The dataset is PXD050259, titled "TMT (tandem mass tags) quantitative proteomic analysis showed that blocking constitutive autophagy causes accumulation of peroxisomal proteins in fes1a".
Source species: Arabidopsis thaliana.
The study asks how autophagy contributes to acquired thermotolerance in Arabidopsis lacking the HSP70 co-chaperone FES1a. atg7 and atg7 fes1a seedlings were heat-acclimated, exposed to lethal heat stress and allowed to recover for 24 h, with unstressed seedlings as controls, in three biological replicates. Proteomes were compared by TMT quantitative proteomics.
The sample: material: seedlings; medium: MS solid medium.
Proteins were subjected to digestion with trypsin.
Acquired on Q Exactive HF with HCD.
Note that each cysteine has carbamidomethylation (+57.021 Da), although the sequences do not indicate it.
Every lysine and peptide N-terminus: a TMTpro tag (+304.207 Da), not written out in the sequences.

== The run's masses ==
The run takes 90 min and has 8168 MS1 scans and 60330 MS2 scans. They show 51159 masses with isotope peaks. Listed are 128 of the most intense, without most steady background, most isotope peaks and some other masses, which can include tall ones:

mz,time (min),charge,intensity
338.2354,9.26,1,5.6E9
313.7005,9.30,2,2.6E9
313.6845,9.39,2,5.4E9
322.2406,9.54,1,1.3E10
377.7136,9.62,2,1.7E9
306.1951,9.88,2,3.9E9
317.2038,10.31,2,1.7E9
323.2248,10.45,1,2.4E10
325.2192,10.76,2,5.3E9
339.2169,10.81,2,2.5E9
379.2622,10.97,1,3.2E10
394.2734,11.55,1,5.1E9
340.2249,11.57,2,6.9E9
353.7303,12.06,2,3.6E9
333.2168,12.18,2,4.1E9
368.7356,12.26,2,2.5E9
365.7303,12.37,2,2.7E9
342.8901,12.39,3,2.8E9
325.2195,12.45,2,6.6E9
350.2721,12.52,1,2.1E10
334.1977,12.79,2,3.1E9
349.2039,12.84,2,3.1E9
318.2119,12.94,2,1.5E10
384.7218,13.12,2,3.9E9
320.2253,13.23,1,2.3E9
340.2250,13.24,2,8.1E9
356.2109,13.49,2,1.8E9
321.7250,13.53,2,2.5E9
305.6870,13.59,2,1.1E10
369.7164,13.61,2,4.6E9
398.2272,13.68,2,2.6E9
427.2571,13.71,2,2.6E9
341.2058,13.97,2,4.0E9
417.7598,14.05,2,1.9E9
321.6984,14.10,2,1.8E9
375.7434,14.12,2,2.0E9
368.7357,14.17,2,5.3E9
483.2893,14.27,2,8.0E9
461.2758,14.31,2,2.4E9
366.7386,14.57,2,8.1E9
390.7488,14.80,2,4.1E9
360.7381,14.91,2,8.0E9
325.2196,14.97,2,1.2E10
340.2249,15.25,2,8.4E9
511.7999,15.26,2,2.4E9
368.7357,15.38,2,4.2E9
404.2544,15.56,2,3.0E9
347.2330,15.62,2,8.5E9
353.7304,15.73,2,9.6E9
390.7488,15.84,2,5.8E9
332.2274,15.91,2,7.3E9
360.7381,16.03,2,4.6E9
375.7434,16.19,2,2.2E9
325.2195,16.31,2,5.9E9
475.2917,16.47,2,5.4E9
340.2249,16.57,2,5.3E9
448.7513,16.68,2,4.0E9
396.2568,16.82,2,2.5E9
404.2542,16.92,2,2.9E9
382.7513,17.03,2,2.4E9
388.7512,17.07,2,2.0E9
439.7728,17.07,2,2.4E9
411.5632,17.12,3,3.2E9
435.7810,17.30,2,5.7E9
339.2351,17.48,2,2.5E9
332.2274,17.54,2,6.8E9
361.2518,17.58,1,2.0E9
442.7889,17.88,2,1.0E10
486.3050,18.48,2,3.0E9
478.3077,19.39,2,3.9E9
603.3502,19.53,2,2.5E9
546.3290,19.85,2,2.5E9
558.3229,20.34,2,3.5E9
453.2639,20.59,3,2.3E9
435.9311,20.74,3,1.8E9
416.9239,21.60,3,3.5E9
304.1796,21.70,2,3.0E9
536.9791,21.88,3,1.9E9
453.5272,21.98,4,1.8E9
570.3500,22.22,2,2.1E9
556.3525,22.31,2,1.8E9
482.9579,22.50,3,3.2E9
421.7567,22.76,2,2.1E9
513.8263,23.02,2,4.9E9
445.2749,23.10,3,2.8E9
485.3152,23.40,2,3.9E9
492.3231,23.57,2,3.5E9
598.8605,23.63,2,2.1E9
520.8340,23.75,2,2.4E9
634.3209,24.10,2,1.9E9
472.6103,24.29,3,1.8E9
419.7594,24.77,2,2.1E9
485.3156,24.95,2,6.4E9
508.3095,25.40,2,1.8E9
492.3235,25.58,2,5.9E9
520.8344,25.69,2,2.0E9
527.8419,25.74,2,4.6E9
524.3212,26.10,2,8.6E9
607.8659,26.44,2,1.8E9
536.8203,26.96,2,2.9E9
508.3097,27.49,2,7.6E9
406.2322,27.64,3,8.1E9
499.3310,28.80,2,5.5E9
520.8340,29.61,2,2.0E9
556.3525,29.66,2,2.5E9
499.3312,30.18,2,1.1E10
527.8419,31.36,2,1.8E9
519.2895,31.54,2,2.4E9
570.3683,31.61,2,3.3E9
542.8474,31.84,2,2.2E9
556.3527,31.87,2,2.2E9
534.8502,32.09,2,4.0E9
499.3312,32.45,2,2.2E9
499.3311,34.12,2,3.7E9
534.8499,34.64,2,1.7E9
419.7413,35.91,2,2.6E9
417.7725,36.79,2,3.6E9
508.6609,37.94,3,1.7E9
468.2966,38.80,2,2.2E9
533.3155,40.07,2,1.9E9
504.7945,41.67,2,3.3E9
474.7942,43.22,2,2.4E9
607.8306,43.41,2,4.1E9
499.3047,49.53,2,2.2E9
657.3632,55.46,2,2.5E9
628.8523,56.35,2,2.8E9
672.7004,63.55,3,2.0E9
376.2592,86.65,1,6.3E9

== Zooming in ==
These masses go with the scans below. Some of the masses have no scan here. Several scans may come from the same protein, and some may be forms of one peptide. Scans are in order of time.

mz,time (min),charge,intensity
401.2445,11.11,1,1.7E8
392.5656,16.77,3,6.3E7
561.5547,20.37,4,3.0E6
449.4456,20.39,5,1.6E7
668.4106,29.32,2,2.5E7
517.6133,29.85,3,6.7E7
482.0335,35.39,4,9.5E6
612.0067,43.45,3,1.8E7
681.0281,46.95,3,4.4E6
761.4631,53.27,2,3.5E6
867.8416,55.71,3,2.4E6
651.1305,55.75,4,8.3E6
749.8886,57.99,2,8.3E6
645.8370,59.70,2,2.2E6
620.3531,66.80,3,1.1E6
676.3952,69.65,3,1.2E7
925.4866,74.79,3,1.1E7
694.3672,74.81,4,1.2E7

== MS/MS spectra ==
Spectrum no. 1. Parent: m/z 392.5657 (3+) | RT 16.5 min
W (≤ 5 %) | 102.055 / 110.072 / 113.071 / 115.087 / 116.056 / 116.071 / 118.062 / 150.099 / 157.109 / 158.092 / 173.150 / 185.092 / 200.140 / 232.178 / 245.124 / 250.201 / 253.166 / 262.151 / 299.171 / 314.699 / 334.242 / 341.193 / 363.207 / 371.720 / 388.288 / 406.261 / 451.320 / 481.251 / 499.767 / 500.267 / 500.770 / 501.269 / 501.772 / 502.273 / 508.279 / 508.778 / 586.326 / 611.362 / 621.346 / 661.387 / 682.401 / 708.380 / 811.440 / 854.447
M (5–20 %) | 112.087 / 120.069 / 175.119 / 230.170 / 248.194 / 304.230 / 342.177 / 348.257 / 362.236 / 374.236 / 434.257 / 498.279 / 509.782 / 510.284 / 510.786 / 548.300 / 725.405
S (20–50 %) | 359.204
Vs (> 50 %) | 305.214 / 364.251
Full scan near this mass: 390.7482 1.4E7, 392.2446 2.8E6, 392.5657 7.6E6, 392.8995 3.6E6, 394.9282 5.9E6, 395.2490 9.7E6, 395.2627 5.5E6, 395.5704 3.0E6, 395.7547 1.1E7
Peptide call: ENLRPSR, 99%
Protein: NAD(P)H-quinone oxidoreductase subunit 1, chloroplastic (ndhA, Q37165)
Explained peaks: tag ion = 305.214, y3 = 359.204, y1 = 175.119, y6-NH3 = 725.405, imm(R-NH3) = 112.087, y3-NH3 = 342.177, b2 = 548.300, b1 = 434.257, y4-NH3 = 498.279, y6 2+ = 371.720, y5-NH3 = 611.362, imm(E) = 102.055, y1-NH3 = 158.092, y3-H2O = 341.193, y2 = 262.151, b3 = 661.387, y1-H2O = 157.109, y2-NH3 = 245.124, y6-NH3 2+ = 363.207, y5 2+ = 314.699, a1 = 406.261

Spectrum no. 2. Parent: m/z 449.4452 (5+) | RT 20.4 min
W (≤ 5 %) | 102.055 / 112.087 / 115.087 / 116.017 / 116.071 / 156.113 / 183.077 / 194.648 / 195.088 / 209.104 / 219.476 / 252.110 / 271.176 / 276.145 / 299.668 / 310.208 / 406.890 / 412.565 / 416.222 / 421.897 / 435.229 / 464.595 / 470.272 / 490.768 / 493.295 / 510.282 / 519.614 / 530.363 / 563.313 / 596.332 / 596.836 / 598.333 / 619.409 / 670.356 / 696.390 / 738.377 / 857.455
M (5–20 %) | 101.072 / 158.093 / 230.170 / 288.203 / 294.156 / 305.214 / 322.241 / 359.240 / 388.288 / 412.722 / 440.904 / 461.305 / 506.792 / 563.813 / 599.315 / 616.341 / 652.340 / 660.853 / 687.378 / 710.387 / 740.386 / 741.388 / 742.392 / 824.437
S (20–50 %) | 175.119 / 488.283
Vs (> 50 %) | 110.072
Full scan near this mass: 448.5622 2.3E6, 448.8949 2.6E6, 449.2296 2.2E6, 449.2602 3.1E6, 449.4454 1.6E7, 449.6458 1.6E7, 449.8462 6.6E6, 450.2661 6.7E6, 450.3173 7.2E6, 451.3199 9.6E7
Peptide call: CKDNHGVHAQEALR, 99%
Protein: Large ribosomal subunit protein uL16x (RPL10C, Q93W22)
Explained peaks: imm(H) = 110.072, y1 = 175.119, y4 = 488.283, y6 = 687.378, y3 = 359.240, y5-NH3 = 599.315, tag ion = 305.214, b4 2+ = 563.813, y5 = 616.341, b3 2+ = 506.792, b6 3+ = 440.904, y2 = 288.203, b6 2+ = 660.853, y7 2+ = 412.722, y1-NH3 = 158.093, y7 = 824.437, b6-NH3 2+ = 652.340, internal HGV = 294.156, imm(Q) = 101.072, b7 2+ = 710.387, b5 3+ = 421.897, y2-NH3 = 271.176, y4-H2O = 470.272, imm(R-NH3) = 112.087, y5-H2O 2+ = 299.668, internal HG = 195.088, y9 2+ = 490.768, internal HA = 209.104, b8 3+ = 519.614, y5-H2O = 598.333, imm(E) = 102.055, internal NH = 252.110, y6-NH3 = 670.356

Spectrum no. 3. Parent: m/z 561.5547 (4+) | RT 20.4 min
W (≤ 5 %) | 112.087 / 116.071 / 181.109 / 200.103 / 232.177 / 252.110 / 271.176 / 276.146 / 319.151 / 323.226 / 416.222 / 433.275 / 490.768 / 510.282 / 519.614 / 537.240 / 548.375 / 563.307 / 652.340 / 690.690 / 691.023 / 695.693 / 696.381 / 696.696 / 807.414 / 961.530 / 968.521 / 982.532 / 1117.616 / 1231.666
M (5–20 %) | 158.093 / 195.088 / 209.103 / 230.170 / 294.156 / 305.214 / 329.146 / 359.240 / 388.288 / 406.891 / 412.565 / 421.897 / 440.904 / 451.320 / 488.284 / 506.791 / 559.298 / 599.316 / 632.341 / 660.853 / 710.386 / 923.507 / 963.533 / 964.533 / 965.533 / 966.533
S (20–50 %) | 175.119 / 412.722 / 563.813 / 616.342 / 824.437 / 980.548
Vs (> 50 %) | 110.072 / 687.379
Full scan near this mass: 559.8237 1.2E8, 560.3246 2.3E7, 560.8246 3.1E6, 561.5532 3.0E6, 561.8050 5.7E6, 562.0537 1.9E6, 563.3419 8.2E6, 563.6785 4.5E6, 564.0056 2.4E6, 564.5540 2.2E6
The same neutral mass as scan 2, at another charge and at about the same time. The peaks in common include that scan's y1, y3, y4, y5, y6, y7, y7 2+ and y9 2+.
Peptide call: CKDNHGVHAQEALR, 99%
Protein: Large ribosomal subunit protein uL16x (RPL10C, Q93W22)
Explained peaks: imm(H) = 110.072, y6 = 687.379, y7 = 824.437, y1 = 175.119, b4 2+ = 563.813, y5 = 616.342, y7 2+ = 412.722, b6 3+ = 440.904, b6 2+ = 660.853, b3 2+ = 506.791, y3 = 359.240, internal HA = 209.103, tag ion = 305.214, y8 = 923.507, b5 3+ = 421.897, y4 = 488.284, b7 2+ = 710.386, y1-NH3 = 158.093, b5 2+ = 632.341, internal AQE = 329.146, y10 2+ = 559.298, internal HGV = 294.156, y5-NH3 = 599.316, internal HG = 195.088, internal HA-CO = 181.109, b8 3+ = 519.614, internal AQ = 200.103, y9 2+ = 490.768, imm(R-NH3) = 112.087, y2-NH3 = 271.176, y7-NH3 = 807.414, internal NH = 252.110, b6-NH3 2+ = 652.340

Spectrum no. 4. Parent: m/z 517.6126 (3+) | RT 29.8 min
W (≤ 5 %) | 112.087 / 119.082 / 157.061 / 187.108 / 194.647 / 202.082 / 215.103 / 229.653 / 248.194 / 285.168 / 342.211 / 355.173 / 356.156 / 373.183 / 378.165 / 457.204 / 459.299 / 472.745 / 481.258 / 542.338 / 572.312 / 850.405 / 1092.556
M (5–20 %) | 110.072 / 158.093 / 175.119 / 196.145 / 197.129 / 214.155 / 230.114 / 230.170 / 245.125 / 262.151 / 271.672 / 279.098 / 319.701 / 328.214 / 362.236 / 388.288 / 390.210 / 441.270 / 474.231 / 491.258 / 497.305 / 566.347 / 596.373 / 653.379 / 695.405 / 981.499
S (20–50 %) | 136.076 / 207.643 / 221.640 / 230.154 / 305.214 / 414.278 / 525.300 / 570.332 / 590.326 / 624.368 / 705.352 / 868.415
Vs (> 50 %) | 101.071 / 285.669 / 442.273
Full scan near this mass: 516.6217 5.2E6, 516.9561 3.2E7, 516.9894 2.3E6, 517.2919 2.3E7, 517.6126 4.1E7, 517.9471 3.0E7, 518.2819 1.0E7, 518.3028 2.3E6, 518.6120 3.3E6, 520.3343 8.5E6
Peptide call: HQIYDVTQSR, 99%
Protein: Membrane steroid-binding protein 1 (MSBP1, Q9XFM6)
Explained peaks: b1 = 442.273, imm(Q) = 101.071, b2 2+ = 285.669, y5 = 590.326, y7 = 868.415, y6 = 705.352, a1 = 414.278, tag ion = 305.214, imm(Y) = 136.076, b2 = 570.332, b1 2+ = 221.640, y4 = 491.258, y1 = 175.119, imm(H) = 110.072, y8 = 981.499, internal YD = 279.098, y1-NH3 = 158.093, internal TQ = 230.114, y2-NH3 = 245.125, y3 = 390.210, y2 = 262.151, y4-NH3 = 474.231, a2 = 542.338, y3-NH3 = 373.183, imm(R-NH3) = 112.087, b3 2+ = 342.211, internal DV-CO = 187.108, b5-NH3 2+ = 472.745, internal YDV = 378.165, y5-H2O = 572.312, internal DV = 215.103, b5 2+ = 481.258, y7-H2O = 850.405

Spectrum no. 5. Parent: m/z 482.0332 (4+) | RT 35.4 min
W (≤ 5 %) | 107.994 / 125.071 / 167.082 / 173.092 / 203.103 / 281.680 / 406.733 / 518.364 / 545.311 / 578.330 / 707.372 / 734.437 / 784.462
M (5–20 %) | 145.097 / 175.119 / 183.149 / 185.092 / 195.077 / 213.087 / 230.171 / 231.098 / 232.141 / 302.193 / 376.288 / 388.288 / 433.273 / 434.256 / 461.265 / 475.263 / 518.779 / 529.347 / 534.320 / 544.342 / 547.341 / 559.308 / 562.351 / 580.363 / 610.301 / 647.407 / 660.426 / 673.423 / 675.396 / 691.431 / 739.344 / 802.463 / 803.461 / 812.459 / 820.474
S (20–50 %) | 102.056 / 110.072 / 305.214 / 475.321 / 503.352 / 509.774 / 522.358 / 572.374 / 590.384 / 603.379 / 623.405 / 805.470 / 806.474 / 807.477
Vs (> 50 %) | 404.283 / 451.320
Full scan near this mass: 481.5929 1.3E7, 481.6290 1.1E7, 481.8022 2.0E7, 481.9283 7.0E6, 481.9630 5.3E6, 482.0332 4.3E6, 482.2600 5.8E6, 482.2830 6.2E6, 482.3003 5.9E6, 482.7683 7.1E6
Peptide call: GLAEHHSVPIEK, 99%
Protein: Long chain base biosynthesis protein 1 (LCB1, Q94IB8)
Explained peaks: y1 = 451.320, imm(E) = 102.056, tag ion = 305.214, b2 = 475.321, b7-H2O 2+ = 509.774, imm(H) = 110.072, y2 = 580.363, b7 2+ = 518.779, b5 = 812.459, y2-H2O = 562.351, b8-H2O 2+ = 559.308, b4 = 675.396, b6 2+ = 475.263, a4 = 647.407, y2-H2O 2+ = 281.680, a3 = 518.364, a5 = 784.462, b5 2+ = 406.733

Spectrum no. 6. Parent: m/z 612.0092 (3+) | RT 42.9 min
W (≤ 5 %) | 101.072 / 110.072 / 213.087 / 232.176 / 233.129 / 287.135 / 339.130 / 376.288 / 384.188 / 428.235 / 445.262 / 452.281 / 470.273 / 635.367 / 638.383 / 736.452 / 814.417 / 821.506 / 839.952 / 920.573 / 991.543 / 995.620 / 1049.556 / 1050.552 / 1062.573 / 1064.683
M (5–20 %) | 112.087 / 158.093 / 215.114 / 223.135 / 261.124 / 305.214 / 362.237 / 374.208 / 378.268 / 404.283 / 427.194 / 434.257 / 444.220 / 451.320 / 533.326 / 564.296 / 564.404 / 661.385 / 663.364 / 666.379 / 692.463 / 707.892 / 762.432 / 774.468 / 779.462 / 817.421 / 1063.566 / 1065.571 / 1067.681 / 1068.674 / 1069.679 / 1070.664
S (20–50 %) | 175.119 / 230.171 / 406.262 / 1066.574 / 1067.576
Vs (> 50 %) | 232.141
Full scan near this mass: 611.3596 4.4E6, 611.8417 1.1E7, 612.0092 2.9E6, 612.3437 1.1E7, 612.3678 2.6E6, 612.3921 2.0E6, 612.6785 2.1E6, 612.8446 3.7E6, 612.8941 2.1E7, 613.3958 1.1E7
Peptide call: DGSVVQLTAVDNRR, 90%
Protein: ATP-dependent zinc metalloprotease FTSH 1, chloroplastic (FTSH1, Q39102)
Explained peaks: y1 = 175.119, b4 = 663.364, tag ion = 305.214, b3 = 564.296, y1-NH3 = 158.093, imm(R-NH3) = 112.087, b5 = 762.432, y3 2+ = 223.135, y13 2+ = 707.892, y3 = 445.262, y3-NH3 = 428.235, imm(Q) = 101.072, y7-NH3 = 814.417, a4 = 635.367
Another precursor seems to contribute: TPYLPDGR, 2+, precursor 611.84. Ions: y2 = 232.141, y4 = 444.220, b3 = 666.379, b4 = 779.462, y7 = 817.421, b6 = 991.543

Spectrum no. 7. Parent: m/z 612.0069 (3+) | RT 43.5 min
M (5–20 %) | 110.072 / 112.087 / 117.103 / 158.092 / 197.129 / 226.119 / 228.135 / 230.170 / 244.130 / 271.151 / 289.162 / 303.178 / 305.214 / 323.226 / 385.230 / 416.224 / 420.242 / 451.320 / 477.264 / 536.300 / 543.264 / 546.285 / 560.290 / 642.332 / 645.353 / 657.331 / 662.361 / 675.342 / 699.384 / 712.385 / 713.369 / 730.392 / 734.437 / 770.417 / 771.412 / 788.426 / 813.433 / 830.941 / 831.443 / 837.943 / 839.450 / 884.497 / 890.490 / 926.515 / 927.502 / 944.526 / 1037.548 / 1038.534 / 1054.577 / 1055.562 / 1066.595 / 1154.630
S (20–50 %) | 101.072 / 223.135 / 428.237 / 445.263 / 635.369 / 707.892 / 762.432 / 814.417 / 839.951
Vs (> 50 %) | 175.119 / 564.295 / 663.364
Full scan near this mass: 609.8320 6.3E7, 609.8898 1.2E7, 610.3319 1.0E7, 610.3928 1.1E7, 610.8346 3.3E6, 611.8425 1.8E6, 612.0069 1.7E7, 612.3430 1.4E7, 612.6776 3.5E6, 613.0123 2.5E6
Same precursor as scan 6. Shared peaks include scan 6's b3, b4, b5, y1, y3, y3 2+ and y13 2+.
Peptide call: DGSVVQLTAVDNRR, 99%
Protein: ATP-dependent zinc metalloprotease FTSH 1, chloroplastic (FTSH1, Q39102)
Explained peaks: b4 = 663.364, y1 = 175.119, b3 = 564.295, b5 = 762.432, y3 2+ = 223.135, y13 2+ = 707.892, y3-NH3 = 428.237, y3 = 445.263, y7-NH3 = 814.417, imm(Q) = 101.072, a4 = 635.369, y7 = 831.443, y8-NH3 = 927.502, b6 = 890.490, b3-H2O = 546.285, y6-NH3 = 713.369, imm(R-NH3) = 112.087, y9-NH3 = 1055.562, b1 = 420.242, y4-NH3 = 543.264, internal VQ = 228.135, y5-NH3 = 642.332, b4-H2O = 645.353, y7-H2O = 813.433, y10-NH3 = 1154.630, a3 = 536.300, b2 = 477.264, internal GSV-H2O = 226.119, tag ion = 305.214, y1-NH3 = 158.092, y13-NH3 2+ = 699.384, y7 2+ = 416.224, y4 = 560.290, y6-H2O = 712.385, y8 = 944.526, y8-H2O = 926.515, internal GSV = 244.130, a5 = 734.437, y9-H2O = 1054.577, internal NR = 271.151, y6 = 730.392

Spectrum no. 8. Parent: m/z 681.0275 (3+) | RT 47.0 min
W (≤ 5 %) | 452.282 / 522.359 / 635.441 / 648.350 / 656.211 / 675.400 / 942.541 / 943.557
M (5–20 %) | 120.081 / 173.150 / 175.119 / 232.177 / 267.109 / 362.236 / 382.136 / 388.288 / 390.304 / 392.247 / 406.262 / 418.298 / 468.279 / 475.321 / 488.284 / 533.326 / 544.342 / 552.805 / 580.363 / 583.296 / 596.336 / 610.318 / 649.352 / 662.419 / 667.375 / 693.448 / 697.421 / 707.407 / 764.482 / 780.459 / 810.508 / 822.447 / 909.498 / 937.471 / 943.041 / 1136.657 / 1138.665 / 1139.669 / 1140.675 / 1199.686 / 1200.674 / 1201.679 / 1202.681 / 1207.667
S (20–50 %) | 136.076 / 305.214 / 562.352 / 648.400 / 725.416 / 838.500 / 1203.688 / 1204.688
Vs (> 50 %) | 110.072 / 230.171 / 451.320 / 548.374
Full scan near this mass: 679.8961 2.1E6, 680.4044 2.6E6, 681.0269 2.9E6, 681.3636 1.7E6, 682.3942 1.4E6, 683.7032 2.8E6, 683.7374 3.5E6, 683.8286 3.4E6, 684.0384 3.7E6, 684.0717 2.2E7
Peptide call: GLSYLHEDCNPK, 99%
Protein: Proline-rich receptor-like protein kinase PERK1 (PERK1, Q9LV48)
Explained peaks: imm(H) = 110.072, y1 = 451.320, y2 = 548.374, b4 = 725.416, b5 = 838.500, tag ion = 305.214, b3 = 562.352, imm(Y) = 136.076, a4 = 697.421, b2 = 475.321, b4-H2O = 707.407, b8 2+ = 610.318, internal HE = 267.109, internal HED = 382.136, b3-H2O = 544.342, a5 = 810.508, b1 = 362.236, b6 2+ = 488.284, y4 = 822.447, b7 2+ = 552.805, y3 = 662.419, y5 = 937.471

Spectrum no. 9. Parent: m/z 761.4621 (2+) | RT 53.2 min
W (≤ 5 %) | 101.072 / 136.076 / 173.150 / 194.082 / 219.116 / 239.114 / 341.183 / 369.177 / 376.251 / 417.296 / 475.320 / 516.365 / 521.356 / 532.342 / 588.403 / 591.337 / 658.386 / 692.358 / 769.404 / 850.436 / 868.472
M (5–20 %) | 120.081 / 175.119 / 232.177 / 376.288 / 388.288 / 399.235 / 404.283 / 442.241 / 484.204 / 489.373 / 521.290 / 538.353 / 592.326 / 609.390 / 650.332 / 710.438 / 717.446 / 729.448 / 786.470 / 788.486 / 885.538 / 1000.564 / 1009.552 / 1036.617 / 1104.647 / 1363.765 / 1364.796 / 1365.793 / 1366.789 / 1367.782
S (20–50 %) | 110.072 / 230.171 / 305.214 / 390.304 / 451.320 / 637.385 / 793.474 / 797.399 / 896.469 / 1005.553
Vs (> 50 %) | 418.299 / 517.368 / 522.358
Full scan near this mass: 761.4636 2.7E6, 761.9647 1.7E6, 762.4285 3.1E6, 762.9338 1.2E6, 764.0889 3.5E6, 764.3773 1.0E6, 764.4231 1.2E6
Peptide call: IVPDGVN[Deamidated]AK, 99%
Protein: Large ribosomal subunit protein uL16x (RPL10C, Q93W22) (or a close relative)
Explained peaks: b1 = 418.299, y2 = 522.358, b2 = 517.368, tag ion = 305.214, y3 = 637.385, y1 = 451.320, a1 = 390.304, y7 = 1005.553, y5 = 793.474, b4 = 729.448, b7 = 1000.564, a2 = 489.373, internal PDGVN[Deamidated] = 484.204, b6 = 885.538, b5 = 786.470, internal VPDG = 369.177

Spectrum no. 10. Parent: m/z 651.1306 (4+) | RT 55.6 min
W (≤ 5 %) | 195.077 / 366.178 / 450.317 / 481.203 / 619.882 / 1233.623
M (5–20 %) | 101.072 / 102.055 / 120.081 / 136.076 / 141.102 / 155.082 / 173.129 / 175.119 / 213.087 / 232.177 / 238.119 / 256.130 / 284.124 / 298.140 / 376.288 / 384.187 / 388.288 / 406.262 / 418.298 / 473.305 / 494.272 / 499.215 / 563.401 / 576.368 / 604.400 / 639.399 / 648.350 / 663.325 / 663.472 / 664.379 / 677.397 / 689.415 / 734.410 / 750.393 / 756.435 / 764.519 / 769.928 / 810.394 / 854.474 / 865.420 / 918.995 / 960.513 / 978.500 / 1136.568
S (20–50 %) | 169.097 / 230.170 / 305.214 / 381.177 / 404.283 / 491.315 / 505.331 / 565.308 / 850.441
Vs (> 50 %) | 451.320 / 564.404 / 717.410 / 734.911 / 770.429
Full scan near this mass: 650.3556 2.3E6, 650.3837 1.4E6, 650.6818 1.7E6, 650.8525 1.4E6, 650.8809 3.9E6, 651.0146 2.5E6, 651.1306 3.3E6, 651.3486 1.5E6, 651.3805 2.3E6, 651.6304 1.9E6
Peptide call: TVVDKSDDAPAETVLK isolated at M+1, 99%
Protein: Membrane steroid-binding protein 1 (MSBP1, Q9XFM6)
Explained peaks: y2 = 564.404, y1 = 451.320, b8 2+ = 734.911, b9 2+ = 770.429, internal AP = 169.097, b2 = 505.331, tag ion = 305.214, b5 2+ = 576.368, internal PAE = 298.140, internal AP-CO = 141.102, b1 = 406.262, b7 2+ = 677.397, y3 = 663.472, b13-H2O 2+ = 960.513, b3 = 604.400, b11 2+ = 854.474, imm(E) = 102.055, y4 = 764.519, b12 2+ = 918.995, internal DKSD = 750.393, internal DAP = 284.124, b6 2+ = 619.882

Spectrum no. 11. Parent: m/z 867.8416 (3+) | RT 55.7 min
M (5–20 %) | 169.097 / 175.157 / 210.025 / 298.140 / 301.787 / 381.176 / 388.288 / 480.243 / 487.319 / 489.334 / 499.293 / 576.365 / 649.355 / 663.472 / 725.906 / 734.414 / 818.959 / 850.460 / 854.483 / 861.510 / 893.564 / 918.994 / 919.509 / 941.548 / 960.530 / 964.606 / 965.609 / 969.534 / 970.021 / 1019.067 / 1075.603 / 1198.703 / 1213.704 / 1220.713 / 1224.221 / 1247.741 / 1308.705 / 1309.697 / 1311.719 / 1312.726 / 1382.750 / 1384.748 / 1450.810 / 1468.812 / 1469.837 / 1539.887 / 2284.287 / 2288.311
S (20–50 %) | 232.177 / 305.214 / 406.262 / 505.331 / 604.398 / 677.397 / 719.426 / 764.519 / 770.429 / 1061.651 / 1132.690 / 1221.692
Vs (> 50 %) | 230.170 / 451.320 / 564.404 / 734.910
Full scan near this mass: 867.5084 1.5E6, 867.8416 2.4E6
Peptide call: TVVDKSDDAPAETVLK isolated at M+1, 99%
Protein: Membrane steroid-binding protein 1 (MSBP1, Q9XFM6)
Explained peaks: y1 = 451.320, b8 2+ = 734.910, y2 = 564.404, b9 2+ = 770.429, y7 = 1061.651, b4 = 719.426, y8 = 1132.690, b1 = 406.262, tag ion = 305.214, y4 = 764.519, b3 = 604.398, b7 2+ = 677.397, b2 = 505.331, b12 2+ = 918.994, y3 = 663.472, b8 = 1468.812, y5 = 893.564, b11 2+ = 854.483, y12 2+ = 941.548, internal PAE = 298.140, b15 2+ = 1075.603, b10 2+ = 818.959, internal AP = 169.097, b2-H2O = 487.319, y6 13C = 965.609, b8-H2O 2+ = 725.906, b5 2+ = 576.365, b8-H2O = 1450.810, prec-H2O 3+ = 861.510, y6 = 964.606

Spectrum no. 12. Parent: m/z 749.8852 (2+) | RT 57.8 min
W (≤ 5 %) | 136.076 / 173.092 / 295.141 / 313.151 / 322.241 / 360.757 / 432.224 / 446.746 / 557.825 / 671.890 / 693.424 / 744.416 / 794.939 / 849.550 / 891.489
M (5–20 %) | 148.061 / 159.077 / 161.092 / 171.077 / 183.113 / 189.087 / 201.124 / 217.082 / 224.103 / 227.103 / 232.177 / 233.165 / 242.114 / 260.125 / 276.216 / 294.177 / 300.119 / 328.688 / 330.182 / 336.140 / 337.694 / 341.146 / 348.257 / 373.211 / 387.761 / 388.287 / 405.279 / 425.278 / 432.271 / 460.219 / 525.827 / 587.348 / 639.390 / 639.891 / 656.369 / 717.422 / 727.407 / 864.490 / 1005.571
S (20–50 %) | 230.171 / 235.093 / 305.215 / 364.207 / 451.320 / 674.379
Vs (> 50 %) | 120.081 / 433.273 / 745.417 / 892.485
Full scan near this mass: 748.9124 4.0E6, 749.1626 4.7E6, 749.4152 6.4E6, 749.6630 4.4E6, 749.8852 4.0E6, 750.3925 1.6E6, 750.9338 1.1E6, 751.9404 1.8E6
Peptide call: QPGSAFISATSE, 90%
Protein: Large ribosomal subunit protein uL16x (RPL10C, Q93W22)
Explained peaks: b1 = 433.273, b5 = 745.417, imm(F) = 120.081, b6 = 892.485, tag ion = 305.215, y2 = 235.093, b4 = 674.379, b4-H2O = 656.369, y1 = 148.061, a1 = 405.279, internal TS = 189.087, internal PGS = 242.114, internal TS-H2O = 171.077, y2-H2O = 217.082, b3 = 587.348, internal SA = 159.077, b5-H2O = 727.407, internal ISAT = 373.211, a6 = 864.490, a5 = 717.422, internal TS-CO = 161.092, b7 = 1005.571, internal SAT = 260.125, internal PGS-H2O = 224.103, y3 = 336.140, internal PGSAF = 460.219, internal IS = 201.124, internal IS-H2O = 183.113, internal AT = 173.092, internal PGSA = 313.151

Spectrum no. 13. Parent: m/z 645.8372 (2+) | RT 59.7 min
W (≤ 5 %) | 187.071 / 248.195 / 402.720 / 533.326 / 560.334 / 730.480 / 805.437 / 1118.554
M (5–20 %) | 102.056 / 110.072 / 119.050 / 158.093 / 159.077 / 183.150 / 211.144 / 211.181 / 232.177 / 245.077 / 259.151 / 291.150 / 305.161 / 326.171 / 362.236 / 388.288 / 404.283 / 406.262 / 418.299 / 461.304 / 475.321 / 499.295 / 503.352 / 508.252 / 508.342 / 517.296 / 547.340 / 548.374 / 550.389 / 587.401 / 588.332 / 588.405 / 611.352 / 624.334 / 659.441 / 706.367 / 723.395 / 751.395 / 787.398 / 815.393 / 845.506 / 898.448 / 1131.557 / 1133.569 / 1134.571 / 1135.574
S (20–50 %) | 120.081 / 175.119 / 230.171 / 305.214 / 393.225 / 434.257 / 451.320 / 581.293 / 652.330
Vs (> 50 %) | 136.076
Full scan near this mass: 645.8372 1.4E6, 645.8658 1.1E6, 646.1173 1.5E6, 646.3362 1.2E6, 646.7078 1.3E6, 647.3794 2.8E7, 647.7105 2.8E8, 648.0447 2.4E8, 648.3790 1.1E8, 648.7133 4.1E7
Peptide call: TTFEDAFR, 60%
Protein: Uncharacterized protein T32M21_80 (T32M21_80, Q9LZ77), if the peptide is right
Explained peaks: y3 = 393.225, y1 = 175.119, tag ion = 305.214, imm(F) = 120.081, imm(E) = 102.056, b5 = 898.448, y1-NH3 = 158.093, b1 = 406.262, y4 = 508.252, y2-NH3 = 305.161

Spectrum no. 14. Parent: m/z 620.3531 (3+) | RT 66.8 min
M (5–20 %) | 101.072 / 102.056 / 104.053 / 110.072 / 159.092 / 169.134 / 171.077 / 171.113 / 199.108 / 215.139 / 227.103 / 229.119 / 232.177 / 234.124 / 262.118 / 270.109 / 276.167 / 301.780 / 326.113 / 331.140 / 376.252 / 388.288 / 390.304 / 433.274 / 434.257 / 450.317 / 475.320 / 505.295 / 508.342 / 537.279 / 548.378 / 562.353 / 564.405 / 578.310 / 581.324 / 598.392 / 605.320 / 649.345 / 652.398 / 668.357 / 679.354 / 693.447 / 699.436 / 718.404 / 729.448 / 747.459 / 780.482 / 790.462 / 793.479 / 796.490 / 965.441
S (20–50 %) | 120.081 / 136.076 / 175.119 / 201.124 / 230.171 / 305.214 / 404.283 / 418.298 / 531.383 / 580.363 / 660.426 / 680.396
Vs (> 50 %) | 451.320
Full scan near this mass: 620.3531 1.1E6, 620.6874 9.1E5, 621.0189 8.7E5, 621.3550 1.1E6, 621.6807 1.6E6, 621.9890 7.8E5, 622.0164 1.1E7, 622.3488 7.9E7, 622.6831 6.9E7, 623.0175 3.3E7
Peptide call: LLESCTSALEK, 99%
Protein: Long chain base biosynthesis protein 1 (LCB1, Q94IB8)
Explained peaks: y1 = 451.320, tag ion = 305.214, y2 = 580.363, b1 = 418.298, b3 = 660.426, b2 = 531.383, imm(E) = 102.056, y3 = 693.447, b4 = 747.459, y2-H2O = 562.353, b4-H2O = 729.448, a1 = 390.304

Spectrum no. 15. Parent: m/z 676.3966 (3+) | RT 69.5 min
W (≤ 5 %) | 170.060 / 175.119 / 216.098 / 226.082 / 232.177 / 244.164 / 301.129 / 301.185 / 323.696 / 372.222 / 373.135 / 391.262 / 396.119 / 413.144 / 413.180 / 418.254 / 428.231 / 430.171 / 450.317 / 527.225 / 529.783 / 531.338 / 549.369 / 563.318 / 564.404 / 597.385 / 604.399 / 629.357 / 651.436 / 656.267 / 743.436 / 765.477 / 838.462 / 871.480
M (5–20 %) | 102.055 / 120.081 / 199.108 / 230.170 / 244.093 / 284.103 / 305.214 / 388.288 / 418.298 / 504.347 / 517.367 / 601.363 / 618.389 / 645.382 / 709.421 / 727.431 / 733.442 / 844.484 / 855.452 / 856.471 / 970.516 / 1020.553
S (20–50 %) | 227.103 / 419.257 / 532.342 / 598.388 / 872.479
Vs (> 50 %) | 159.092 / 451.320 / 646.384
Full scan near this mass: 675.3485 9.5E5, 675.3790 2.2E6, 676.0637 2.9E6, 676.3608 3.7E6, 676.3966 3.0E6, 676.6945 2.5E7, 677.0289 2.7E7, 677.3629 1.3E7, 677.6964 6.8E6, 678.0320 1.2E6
Peptide call: LVSETADLQNSIK isolated at M+1, 90%
Protein: Cytochrome P450 84A1 (CYP84A1, Q42600)
Explained peaks: y1 = 451.320, tag ion = 305.214, b7 = 1020.553, b2 = 517.367, imm(E) = 102.055, b1 = 418.298, b4 = 733.442, y2 = 564.404, b3 = 604.399, y3 = 651.436, y4 = 765.477

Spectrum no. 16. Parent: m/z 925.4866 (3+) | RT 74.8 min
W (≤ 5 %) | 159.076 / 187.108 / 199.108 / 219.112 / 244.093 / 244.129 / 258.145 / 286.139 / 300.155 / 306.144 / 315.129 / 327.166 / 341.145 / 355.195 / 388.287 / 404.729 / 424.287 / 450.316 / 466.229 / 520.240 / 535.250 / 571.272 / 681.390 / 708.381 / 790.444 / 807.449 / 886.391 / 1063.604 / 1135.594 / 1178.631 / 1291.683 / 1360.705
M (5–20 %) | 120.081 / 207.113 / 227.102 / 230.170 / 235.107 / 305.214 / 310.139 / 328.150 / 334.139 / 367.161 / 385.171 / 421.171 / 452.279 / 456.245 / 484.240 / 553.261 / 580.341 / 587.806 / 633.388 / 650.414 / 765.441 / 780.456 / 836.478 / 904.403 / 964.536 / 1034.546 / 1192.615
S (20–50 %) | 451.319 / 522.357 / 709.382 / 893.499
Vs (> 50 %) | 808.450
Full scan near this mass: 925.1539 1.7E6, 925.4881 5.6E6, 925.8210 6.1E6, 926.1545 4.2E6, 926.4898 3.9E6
Peptide call: FQEVPETGVSFADVAGADQAK, 90%; FQEVPETGVTFGDVAGADQAK, 10%
More than one sequence is compatible with the scan.
Protein: ATP-dependent zinc metalloprotease FTSH 1, chloroplastic (FTSH1, Q39102)
Explained peaks, taking the likeliest candidate: b4 = 808.450, b3 = 709.382, y1 = 451.319, y2 = 522.357, y6 = 893.499, imm(F) = 120.081, y4 = 765.441, y3 = 650.414, y7 = 964.536, internal PE = 227.102, a4 = 780.456, b1 = 452.279, internal SF = 235.107, internal PET = 328.150, internal PET-H2O = 310.139, internal SF-CO = 207.113, b2 = 580.341, y3-NH3 = 633.388, internal SFAD = 421.171, b6 = 1034.546, internal PETG = 385.171, internal PETGV = 484.240, tag ion = 305.214, y5 = 836.478, internal FAD = 334.139, b8 = 1192.615, internal PETGVS = 571.272, internal DQ = 244.093, b9 = 1291.683, internal ADQ = 315.129, a3 = 681.390, internal SFA = 306.144, internal VS = 187.108, internal PE-CO = 199.108, b7 = 1135.594, internal ADV = 286.139, y9 = 1178.631, internal FA = 219.112, a1 = 424.287, b10-H2O = 1360.705, y8 = 1063.604, internal TG = 159.076, b4-H2O = 790.444, internal GVS = 244.129, internal TGV = 258.145

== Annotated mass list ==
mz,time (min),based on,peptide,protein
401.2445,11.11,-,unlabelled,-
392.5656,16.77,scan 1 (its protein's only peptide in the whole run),ENLRPSR,ndhA (rests on one peptide)
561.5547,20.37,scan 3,CKDNHGVHAQEALR,RPL10C
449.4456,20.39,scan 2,CKDNHGVHAQEALR,RPL10C
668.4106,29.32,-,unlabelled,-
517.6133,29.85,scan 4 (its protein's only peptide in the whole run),HQIYDVTQSR,MSBP1 (rests on one peptide)
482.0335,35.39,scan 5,GLAEHHSVPIEK,LCB1
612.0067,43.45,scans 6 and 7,DGSVVQLTAVDNRR,FTSH1
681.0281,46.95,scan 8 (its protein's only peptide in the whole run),GLSYLHEDCNPK,PERK1 (rests on one peptide)
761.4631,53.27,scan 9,IVPDGVN[Deamidated]AK,RPL10C (or a close relative)
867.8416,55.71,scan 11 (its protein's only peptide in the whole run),TVVDKSDDAPAETVLK isolated at M+1,MSBP1 (rests on one peptide)
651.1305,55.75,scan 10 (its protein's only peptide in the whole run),TVVDKSDDAPAETVLK isolated at M+1,MSBP1 (rests on one peptide)
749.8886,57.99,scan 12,QPGSAFISATSE,RPL10C
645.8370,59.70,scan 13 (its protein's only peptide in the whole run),TTFEDAFR (uncertain),"Uncharacterized protein T32M21_80 (Q9LZ77), if the peptide is right (rests on one peptide)"
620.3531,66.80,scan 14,LLESCTSALEK,LCB1
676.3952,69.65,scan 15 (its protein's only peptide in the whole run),LVSETADLQNSIK isolated at M+1,CYP84A1 (rests on one peptide)
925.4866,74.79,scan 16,FQEVPETGVSFADVAGADQAK,FTSH1
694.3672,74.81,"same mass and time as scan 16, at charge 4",FQEVPETGVSFADVAGADQAK,FTSH1

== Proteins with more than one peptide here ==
- Scans 2, 3, 9 and 12: 3 peptides of Large ribosomal subunit protein uL16x (RPL10C, Q93W22). These scans cover residues 140-153, 190-198 and 210-221 of its 221 residues. 1 of the peptides could also come from a close relative.
- Scans 4, 10 and 11: 2 peptides of Membrane steroid-binding protein 1 (MSBP1, Q9XFM6). These scans cover residues 98-107 and 202-217 of its 220 residues.
- Scans 5 and 14: 2 peptides of Long chain base biosynthesis protein 1 (LCB1, Q94IB8). These scans cover residues 128-138 and 295-306 of its 482 residues.
- Scans 6, 7 and 16: 2 peptides of ATP-dependent zinc metalloprotease FTSH 1, chloroplastic (FTSH1, Q39102). These scans cover residues 156-169 and 251-271 of its 716 residues.